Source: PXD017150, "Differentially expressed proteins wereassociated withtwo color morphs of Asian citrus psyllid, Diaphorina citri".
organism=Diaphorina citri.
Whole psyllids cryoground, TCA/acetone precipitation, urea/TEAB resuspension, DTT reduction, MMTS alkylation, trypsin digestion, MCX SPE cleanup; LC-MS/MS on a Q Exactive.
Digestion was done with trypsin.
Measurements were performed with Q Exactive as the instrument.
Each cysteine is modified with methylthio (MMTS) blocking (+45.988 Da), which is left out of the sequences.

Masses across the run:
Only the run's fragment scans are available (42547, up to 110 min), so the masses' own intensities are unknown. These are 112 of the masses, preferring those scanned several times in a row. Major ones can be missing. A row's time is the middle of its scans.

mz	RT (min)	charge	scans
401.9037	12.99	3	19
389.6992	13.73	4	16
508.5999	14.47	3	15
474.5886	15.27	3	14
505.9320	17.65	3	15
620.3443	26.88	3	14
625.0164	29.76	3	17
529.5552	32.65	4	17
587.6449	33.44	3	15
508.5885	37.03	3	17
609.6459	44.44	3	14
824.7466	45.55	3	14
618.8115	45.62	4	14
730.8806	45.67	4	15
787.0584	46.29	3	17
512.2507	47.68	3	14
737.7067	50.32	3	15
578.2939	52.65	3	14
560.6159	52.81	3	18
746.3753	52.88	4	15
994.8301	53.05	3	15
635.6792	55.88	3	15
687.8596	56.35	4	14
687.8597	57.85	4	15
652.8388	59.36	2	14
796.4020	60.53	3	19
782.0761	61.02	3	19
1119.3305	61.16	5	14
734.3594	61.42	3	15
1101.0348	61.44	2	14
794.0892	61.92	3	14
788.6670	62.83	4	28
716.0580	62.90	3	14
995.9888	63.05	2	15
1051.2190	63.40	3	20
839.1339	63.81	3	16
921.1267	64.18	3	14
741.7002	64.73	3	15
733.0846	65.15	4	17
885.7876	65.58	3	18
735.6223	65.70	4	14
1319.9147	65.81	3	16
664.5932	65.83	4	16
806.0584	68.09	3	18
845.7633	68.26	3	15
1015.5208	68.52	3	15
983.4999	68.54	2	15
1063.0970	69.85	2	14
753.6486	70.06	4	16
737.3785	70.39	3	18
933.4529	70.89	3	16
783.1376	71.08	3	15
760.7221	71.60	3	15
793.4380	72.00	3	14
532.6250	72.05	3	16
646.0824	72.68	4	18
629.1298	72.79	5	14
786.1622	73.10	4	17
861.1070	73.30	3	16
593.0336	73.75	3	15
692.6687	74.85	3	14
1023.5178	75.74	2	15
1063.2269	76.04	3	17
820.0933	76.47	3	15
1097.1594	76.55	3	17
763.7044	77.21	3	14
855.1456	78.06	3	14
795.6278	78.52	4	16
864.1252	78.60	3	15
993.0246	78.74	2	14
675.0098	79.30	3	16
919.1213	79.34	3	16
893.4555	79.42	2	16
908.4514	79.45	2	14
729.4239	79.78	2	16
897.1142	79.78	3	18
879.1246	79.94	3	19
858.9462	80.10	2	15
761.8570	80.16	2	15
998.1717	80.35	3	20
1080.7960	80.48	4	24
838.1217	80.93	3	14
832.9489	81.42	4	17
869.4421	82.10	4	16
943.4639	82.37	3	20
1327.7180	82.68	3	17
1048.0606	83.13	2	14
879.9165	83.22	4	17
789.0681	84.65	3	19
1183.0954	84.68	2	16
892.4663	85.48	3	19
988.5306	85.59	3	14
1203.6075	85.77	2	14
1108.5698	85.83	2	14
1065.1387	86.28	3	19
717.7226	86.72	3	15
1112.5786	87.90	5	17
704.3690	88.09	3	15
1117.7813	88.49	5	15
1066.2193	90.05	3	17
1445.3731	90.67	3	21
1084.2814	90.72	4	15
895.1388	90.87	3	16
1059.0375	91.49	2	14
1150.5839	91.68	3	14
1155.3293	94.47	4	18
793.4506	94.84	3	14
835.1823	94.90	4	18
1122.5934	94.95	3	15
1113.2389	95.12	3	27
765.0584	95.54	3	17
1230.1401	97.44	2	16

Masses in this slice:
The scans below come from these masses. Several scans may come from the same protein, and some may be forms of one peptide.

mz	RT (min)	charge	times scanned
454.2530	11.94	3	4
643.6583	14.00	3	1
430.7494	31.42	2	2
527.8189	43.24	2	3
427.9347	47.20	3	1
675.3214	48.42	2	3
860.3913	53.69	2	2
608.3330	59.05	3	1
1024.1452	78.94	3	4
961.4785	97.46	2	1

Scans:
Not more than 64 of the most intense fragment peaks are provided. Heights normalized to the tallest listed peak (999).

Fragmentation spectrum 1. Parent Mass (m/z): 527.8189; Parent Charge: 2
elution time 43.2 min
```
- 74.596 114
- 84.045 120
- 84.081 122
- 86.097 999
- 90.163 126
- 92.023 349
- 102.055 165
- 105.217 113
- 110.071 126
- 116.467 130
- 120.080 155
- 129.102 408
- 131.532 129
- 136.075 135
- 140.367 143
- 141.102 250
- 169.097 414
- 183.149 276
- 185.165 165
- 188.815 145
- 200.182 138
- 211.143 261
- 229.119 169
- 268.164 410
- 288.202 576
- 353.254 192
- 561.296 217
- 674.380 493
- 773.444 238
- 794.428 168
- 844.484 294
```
Labelled peaks: 288.202 y2 +LR, 561.296 y5 +SAD, 674.380 y6 +I, 773.444 y7 +V, 844.484 y8 +A, 211.143 b2 +LP, 183.149 a2, 141.102 int(PA-CO), 169.097 int(PA), 229.119 int(DL), 268.164 int(PAV), 86.097 immonium L/I
Proposed peptide: LPAVISADLR
Confidence: high, 99%

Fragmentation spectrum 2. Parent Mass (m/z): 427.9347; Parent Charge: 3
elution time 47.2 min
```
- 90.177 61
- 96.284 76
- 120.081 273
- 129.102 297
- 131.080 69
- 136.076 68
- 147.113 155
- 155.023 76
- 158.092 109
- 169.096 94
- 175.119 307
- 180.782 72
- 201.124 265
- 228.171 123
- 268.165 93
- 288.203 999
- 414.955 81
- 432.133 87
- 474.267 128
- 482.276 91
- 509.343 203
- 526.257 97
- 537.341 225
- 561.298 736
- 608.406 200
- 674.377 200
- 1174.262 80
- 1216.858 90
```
Relative to scan 1, this peptide measures about 227.16 Da heavier. Shared peaks include that scan's y2, y5 and y6.
Labelled peaks: 175.119 y1 +R, 288.203 y2 +L, 474.267 y4 +AD, 561.298 y5 +S, 674.377 y6 +I, 228.171 b2 +VK, 509.343 b5 +LPA, 608.406 b6 +V, 158.092 y1-NH3, 169.096 int(PA), 201.124 int(IS), 268.165 int(PAV)
Proposed peptide: VKLPAVISADLR
Confidence: high, 99%

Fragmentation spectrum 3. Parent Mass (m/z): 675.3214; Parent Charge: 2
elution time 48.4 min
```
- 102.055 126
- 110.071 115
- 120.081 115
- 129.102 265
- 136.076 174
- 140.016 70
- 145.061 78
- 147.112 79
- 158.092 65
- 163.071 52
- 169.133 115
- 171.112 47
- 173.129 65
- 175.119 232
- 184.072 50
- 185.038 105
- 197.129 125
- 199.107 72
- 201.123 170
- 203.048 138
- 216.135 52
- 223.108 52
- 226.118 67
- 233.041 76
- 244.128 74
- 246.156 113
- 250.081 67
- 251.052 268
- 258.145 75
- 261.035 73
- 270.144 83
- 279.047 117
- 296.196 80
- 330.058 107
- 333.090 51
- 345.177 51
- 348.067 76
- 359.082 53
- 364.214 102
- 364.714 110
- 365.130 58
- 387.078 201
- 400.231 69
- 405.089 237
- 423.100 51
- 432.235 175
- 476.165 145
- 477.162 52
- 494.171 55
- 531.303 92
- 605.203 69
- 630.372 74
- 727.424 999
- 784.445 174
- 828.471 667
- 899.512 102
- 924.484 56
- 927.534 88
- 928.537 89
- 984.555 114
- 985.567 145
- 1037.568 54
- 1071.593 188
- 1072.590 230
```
Labelled peaks: 175.119 y1 +R, 246.156 y2 +A, 432.235 y3 +W, 531.303 y4 +V, 630.372 y5 +V, 727.424 y6 +P, 364.214 y6^2+, 828.471 y7 +T, 927.534 y8 +V, 984.555 y9 +G, 1071.593 y10 +S, 279.047 b2 +EC, 423.100 b4 +SG, 158.092 y1-NH3, 261.035 b2-H2O, 348.067 b3-H2O, 405.089 b4-H2O, 605.203 b6-H2O, 102.055 a1, 251.052 a2, 145.061 int(SG), 169.133 int(PV-CO), 171.112 int(TP-CO), 173.129 int(VT-CO), 197.129 int(PV), 199.107 int(TP), 201.123 int(VT), 226.118 int(SGV-H2O), 244.128 int(SGV), 258.145 int(GVT), 296.196 int(PVV), 345.177 int(SGVT), 928.537 y8 M+1, 1072.590 y10 M+1
Proposed peptide: ECSGVTPVVWAR
Confidence: high, 99%

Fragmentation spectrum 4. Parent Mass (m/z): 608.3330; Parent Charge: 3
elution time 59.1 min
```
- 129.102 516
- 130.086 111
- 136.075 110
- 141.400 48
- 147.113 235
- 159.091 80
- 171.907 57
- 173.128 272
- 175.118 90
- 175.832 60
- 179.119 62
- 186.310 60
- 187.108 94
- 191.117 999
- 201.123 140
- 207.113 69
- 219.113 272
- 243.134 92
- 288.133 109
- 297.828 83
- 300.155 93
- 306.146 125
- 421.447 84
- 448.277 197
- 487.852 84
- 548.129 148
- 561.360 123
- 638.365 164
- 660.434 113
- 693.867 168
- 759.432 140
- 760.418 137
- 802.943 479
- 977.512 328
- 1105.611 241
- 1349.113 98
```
Labelled peaks: 147.113 y1 +K, 448.277 y4 +STI, 561.360 y5 +L, 660.434 y6 +V, 977.512 y9 +SDD, 1105.611 y10 +K, 638.365 y12^2+ +GL, 759.432 y14^2+ +LE, 802.943 y15^2+ +S, 219.113 b2 +AF, 306.146 b3 +S, 129.102 y1-H2O, 130.086 y1-NH3, 693.867 y13-H2O^2+, 288.133 b3-H2O, 191.117 a2, 173.128 int(SL-CO), 201.123 int(SL), 243.134 int(LE), 300.155 int(LEG)
Proposed peptide: AFSLEGLKSDDVLSTIK
Confidence: high, 99%

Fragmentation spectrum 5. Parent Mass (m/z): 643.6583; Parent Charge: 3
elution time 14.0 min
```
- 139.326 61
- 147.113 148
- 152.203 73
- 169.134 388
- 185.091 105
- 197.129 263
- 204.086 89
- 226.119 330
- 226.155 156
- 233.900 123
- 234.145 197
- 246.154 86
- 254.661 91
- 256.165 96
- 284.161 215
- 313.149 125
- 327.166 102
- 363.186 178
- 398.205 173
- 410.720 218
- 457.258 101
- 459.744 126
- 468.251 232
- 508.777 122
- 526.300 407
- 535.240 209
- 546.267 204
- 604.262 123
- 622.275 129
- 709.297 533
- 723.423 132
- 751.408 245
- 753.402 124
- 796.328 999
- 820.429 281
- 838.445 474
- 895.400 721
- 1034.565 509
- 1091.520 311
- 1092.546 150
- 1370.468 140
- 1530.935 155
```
Labelled peaks: 147.113 y1 +K, 234.145 y2 +S, 363.186 y3 +E, 535.240 y5 +GD, 622.275 y6 +S, 709.297 y7 +S, 796.328 y8 +S, 895.400 y9 +V, 1091.520 y11 +PV, 546.267 y11^2+, 226.155 b2 +KP, 526.300 b5 +TQA, 751.408 b7 +PQ, 838.445 b8 +S, 468.251 b9^2+ +P, 1034.565 b10 +V, 604.262 y6-H2O, 820.429 b8-H2O, 410.720 b8-H2O^2+, 459.744 b9-NH3^2+, 508.777 b10-H2O^2+, 169.134 int(PV-CO), 185.091 int(SP), 197.129 int(PV), 226.119 int(PQ), 284.161 int(SPV), 313.149 int(PQS), 327.166 int(PTQ), 398.205 int(PTQA)
Proposed peptide: KPTQAPQSPVVSSSGDESK
Confidence: high, 99%

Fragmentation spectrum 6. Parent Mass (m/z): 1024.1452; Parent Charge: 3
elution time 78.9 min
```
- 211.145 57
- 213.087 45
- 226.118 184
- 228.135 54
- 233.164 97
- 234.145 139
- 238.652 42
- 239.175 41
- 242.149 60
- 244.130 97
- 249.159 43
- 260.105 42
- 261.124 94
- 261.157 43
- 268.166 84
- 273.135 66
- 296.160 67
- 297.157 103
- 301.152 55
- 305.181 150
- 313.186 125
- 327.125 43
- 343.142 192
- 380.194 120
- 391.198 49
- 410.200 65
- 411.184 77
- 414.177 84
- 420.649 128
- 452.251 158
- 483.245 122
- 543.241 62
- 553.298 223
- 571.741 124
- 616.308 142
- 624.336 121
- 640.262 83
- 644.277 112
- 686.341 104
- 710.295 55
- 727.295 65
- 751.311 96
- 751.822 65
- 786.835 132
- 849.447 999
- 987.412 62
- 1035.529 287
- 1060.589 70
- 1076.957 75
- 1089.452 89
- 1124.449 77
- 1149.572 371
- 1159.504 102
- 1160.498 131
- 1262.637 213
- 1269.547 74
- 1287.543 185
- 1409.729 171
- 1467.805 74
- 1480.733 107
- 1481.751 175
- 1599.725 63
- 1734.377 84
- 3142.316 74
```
Labelled peaks: 234.145 y2 +SK, 305.181 y3 +A, 452.251 y4 +F, 553.298 y5 +T, 624.336 y6 +A, 849.447 y8 +PQ, 1035.529 y9 +W, 1149.572 y10 +N, 1262.637 y11 +L, 1409.729 y12 +F, 313.186 b3 +QAI, 543.241 b5 +DD, 987.412 b9, 1287.543 b12 +TAQ, 296.160 b3-NH3, 410.200 b4-H2O, 411.184 b4-NH3, 640.262 b6-H2O, 727.295 b7-H2O, 1269.547 b12-H2O, 226.118 int(PQ), 228.135 int(LN), 244.130 int(TAA), 260.105 int(QM), 297.157 int(PQA), 301.152 int(QTA), 391.198 int(TAAF), 616.308 int(PQATFA)
Proposed peptide: QAIDDDSNQTAQMTAAFLNWPQATFASK
Confidence: high, 99%

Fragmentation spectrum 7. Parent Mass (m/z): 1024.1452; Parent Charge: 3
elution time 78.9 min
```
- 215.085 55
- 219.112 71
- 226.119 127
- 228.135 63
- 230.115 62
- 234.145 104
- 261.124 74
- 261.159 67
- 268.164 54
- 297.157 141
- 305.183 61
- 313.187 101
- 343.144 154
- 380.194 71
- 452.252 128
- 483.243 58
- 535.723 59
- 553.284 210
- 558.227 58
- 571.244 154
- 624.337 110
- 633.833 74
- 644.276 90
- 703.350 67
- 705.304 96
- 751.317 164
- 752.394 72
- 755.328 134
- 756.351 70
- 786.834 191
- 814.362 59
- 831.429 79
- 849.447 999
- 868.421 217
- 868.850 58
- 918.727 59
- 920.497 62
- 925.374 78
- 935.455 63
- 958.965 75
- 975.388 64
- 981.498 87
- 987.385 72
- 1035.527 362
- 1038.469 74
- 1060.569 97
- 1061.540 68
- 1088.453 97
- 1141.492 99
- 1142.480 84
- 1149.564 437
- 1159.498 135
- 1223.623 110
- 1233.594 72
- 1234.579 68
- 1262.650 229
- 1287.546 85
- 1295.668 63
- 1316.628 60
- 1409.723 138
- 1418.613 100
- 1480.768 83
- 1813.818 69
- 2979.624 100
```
The same precursor as scan 6 and at about the same time. Recurring here: scan 6's y3, y4, y6, y8, y9, y10, y11 and y12.
Labelled peaks: 234.145 y2 +SK, 305.183 y3 +A, 452.252 y4 +F, 624.337 y6 +AT, 752.394 y7 +Q, 849.447 y8 +P, 1035.527 y9 +W, 1149.564 y10 +N, 1262.650 y11 +L, 1409.723 y12 +F, 1480.768 y13 +A, 313.187 b3 +QAI, 1088.453 b10, 1159.498 b11 +A, 1287.546 b12 +Q, 831.429 y8-H2O, 219.112 int(AF), 226.119 int(PQ), 228.135 int(LN), 230.115 int(QT), 261.159 int(FL), 297.157 int(PQA)
Proposed peptide: QAIDDDSNQTAQMTAAFLNWPQATFASK
Confidence: high, 99%

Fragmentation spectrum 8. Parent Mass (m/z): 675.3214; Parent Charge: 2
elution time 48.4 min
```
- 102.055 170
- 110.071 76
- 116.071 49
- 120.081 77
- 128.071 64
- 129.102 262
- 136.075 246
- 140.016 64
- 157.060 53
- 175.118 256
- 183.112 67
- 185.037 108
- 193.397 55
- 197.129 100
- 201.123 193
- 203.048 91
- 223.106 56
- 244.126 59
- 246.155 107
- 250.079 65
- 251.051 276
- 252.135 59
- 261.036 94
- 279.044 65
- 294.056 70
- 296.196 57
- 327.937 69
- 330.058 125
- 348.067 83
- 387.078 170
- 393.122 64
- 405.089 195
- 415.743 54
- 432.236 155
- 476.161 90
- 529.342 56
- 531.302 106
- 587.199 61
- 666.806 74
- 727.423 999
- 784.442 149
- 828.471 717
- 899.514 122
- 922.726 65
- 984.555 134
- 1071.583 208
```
The same precursor as scan 3 and at about the same time. Shared peaks include that scan's y1, y2, y3, y4, y6, y7, y9 and y10.
Labelled peaks: 175.118 y1 +R, 246.155 y2 +A, 432.236 y3 +W, 531.302 y4 +V, 727.423 y6 +PV, 828.471 y7 +T, 984.555 y9 +GV, 1071.583 y10 +S, 279.044 b2 +EC, 261.036 b2-H2O, 348.067 b3-H2O, 405.089 b4-H2O, 102.055 a1, 251.051 a2, 666.806 parent-NH3^2+, 183.112 int(VT-H2O), 197.129 int(PV), 201.123 int(VT), 244.126 int(SGV), 294.056 int(CSG), 296.196 int(PVV), 393.122 int(CSGV)
Proposed peptide: ECSGVTPVVWAR
Confidence: high, 99%

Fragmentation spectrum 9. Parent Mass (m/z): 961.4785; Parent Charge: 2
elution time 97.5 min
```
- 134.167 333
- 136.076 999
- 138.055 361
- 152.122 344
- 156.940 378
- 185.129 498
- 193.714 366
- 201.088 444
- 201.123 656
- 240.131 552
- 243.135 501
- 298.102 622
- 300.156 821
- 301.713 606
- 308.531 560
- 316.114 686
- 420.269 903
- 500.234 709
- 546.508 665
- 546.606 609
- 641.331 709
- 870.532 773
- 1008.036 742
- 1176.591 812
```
Labelled peaks: none made
Proposed peptide: none found

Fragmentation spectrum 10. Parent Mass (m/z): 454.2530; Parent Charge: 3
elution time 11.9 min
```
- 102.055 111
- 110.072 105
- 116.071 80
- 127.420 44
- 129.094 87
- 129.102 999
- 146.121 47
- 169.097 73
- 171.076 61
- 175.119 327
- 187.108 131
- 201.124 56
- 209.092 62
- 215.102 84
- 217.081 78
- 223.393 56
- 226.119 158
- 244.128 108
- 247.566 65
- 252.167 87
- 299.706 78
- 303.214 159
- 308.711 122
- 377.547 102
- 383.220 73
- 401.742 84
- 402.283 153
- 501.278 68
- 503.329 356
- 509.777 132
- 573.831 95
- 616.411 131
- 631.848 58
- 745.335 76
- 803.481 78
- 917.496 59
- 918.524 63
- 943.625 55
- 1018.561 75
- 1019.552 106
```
Labelled peaks: 175.119 y1 +R, 303.214 y2 +K, 402.283 y3 +V, 503.329 y4 +T, 252.167 y4^2+, 616.411 y5 +L, 308.711 y5^2+, 401.742 y7^2+ +GE, 917.496 y8 +D, 1018.561 y9 +T, 509.777 y9^2+, 573.831 y10^2+ +K, 215.102 b2 +VD, 745.335 b7, 299.706 y5-H2O^2+, 187.108 a2, 201.124 int(TV), 217.081 int(TD), 244.128 int(DK), 102.055 immonium E
Proposed peptide: VDKTDGELTVKR
Confidence: high, 99%

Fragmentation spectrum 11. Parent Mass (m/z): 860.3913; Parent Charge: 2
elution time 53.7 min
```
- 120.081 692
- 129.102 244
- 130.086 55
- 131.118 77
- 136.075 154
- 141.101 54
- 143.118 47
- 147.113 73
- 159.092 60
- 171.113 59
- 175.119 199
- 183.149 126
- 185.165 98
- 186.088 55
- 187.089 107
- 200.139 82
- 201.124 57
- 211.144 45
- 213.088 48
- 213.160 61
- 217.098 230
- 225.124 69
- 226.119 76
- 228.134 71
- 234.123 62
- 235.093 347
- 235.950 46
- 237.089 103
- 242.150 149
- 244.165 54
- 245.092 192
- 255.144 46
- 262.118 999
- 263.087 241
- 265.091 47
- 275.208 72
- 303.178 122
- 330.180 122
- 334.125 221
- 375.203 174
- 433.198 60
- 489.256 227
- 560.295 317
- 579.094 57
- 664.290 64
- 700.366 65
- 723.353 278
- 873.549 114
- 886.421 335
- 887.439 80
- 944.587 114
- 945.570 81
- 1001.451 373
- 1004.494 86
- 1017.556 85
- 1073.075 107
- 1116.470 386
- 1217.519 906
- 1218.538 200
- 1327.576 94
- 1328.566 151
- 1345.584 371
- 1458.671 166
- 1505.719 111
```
Labelled peaks: 175.119 y1 +R, 303.178 y2 +Q, 489.256 y3 +W, 560.295 y4 +A, 723.353 y5 +Y, 886.421 y6 +Y, 1001.451 y7 +D, 1116.470 y8 +D, 1217.519 y9 +T, 1345.584 y10 +Q, 1458.671 y11 +L, 262.118 b2 +FN, 375.203 b3 +L, 1327.576 y10-H2O, 1328.566 y10-NH3, 664.290 y10-H2O^2+, 245.092 b2-NH3, 234.123 a2, 200.139 int(NL-CO), 228.134 int(NL), 242.150 int(LQ), 120.081 immonium F, 136.075 immonium Y, 159.092 immonium W
Proposed peptide: FNLQTDDYYAWQR
Confidence: high, 99%

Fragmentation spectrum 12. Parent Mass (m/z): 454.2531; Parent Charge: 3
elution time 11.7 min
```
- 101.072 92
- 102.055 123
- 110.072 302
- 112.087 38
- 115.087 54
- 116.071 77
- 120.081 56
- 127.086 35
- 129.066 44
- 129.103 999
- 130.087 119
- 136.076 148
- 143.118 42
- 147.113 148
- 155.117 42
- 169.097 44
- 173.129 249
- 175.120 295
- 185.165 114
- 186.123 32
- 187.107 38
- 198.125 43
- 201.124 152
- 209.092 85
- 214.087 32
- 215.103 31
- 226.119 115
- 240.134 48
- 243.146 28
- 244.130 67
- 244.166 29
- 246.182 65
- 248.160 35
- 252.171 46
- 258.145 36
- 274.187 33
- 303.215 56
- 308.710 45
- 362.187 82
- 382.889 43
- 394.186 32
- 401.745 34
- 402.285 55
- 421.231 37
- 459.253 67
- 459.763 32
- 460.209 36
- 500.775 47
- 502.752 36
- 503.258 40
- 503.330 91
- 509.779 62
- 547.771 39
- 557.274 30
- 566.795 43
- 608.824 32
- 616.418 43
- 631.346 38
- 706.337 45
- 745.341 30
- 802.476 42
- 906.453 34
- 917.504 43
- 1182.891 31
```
Same precursor as scan 10 and at about the same time. The peaks in common include that scan's y3, y4, y4^2+, y5, y5^2+, y7^2+, y8 and y9^2+.
Labelled peaks: 175.120 y1 +R, 303.215 y2 +K, 402.285 y3 +V, 503.330 y4 +T, 252.171 y4^2+, 616.418 y5 +L, 308.710 y5^2+, 802.476 y7 +GE, 401.745 y7^2+, 917.504 y8 +D, 459.253 y8^2+, 509.779 y9^2+ +T, 382.889 y10^3+ +K, 631.346 y11^2+ +D, 421.231 y11^3+, 215.103 b2 +VD, 745.341 b7, 500.775 y9-H2O^2+, 187.107 a2, 460.209 int(DKTD), 102.055 immonium E, 112.087 immonium R-NH3
Proposed peptide: VDKTDGELTVKR
Confidence: high, 99%

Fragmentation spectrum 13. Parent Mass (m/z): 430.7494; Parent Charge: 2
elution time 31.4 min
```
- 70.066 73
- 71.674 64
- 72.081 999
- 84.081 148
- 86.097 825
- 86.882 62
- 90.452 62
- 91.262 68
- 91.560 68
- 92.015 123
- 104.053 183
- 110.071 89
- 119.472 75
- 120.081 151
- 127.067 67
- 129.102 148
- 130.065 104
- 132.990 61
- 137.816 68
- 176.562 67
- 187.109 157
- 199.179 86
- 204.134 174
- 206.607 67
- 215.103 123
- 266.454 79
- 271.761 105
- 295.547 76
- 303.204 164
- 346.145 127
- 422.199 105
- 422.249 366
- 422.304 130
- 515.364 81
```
Labelled peaks: 204.134 y2 +GK, 303.204 y3 +V, 215.103 b2 +VD, 346.145 b3 +M, 129.102 y1-H2O, 187.109 a2, 72.081 immonium V, 84.081 immonium K-NH3, 86.097 immonium L/I, 104.053 immonium M
Proposed peptide: VDMVIVGK
Confidence: high, 98%

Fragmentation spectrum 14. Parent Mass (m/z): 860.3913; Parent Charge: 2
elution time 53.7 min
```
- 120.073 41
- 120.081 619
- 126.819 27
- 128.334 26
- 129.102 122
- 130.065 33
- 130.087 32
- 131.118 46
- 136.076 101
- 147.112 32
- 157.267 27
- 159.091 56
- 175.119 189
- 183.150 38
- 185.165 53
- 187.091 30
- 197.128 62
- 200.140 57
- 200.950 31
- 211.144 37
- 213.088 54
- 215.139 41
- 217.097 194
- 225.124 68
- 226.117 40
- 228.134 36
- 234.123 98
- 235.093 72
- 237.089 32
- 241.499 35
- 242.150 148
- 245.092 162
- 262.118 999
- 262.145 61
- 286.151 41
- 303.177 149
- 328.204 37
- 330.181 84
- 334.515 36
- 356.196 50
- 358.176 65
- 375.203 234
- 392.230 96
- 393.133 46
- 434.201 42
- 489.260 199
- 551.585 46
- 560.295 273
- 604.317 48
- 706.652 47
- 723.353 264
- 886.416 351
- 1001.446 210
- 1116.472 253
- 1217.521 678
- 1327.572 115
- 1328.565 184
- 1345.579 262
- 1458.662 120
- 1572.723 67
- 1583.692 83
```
The same precursor as scan 11 and at about the same time. Recurring here: scan 11's y4, y5, y6, y7, y8, y9, y10 and y11.
Labelled peaks: 175.119 y1 +R, 303.177 y2 +Q, 489.260 y3 +W, 560.295 y4 +A, 723.353 y5 +Y, 886.416 y6 +Y, 1001.446 y7 +D, 1116.472 y8 +D, 1217.521 y9 +T, 1345.579 y10 +Q, 1458.662 y11 +L, 262.118 b2 +FN, 375.203 b3 +L, 286.151 y2-NH3, 1327.572 y10-H2O, 1328.565 y10-NH3, 245.092 b2-NH3, 358.176 b3-NH3, 234.123 a2, 200.140 int(NL-CO), 228.134 int(NL), 242.150 int(LQ), 120.081 immonium F, 136.076 immonium Y, 159.091 immonium W
Proposed peptide: FNLQTDDYYAWQR
Confidence: high, 99%

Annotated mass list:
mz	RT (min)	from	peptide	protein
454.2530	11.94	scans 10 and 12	VDKTDGELTVKR	Electron transfer flavoprotein subunit beta (A0A3Q0JD44)
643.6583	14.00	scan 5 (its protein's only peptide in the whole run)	KPTQAPQSPVVSSSGDESK	Cylicin-1-like (A0A3Q0J229) (rests on one peptide)
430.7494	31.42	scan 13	VDMVIVGK	Electron transfer flavoprotein subunit beta (A0A3Q0JD44)
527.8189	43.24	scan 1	LPAVISADLR	Electron transfer flavoprotein subunit beta (A0A3Q0JD44)
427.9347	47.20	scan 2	VKLPAVISADLR	Electron transfer flavoprotein subunit beta (A0A3Q0JD44)
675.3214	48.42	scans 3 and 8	ECSGVTPVVWAR	NADH dehydrogenase [ubiquinone] 1 alpha subcomplex subunit 2 (A0A1S3DHA7)
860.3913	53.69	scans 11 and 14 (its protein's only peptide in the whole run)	FNLQTDDYYAWQR	Uncharacterized protein LOC103506625 (A0A1S3CWG9) (rests on one peptide)
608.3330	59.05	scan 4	AFSLEGLKSDDVLSTIK	NADH dehydrogenase [ubiquinone] 1 alpha subcomplex subunit 2 (A0A1S3DHA7)
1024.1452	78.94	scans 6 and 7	QAIDDDSNQTAQMTAAFLNWPQATFASK	Electron transfer flavoprotein subunit beta (A0A3Q0JD44)
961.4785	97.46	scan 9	unknown	-

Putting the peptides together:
- Scans 1, 2, 6, 7, 10, 12 and 13: 5 peptides of Electron transfer flavoprotein subunit beta (LOC103518883, A0A3Q0JD44). These scans cover residues 61-108 and 119-130 of its 154 residues.
- Scans 3, 4 and 8: 2 peptides of NADH dehydrogenase [ubiquinone] 1 alpha subcomplex subunit 2 (LOC103518365, A0A1S3DHA7). These scans cover residues 50-61 and 69-85 of its 89 residues.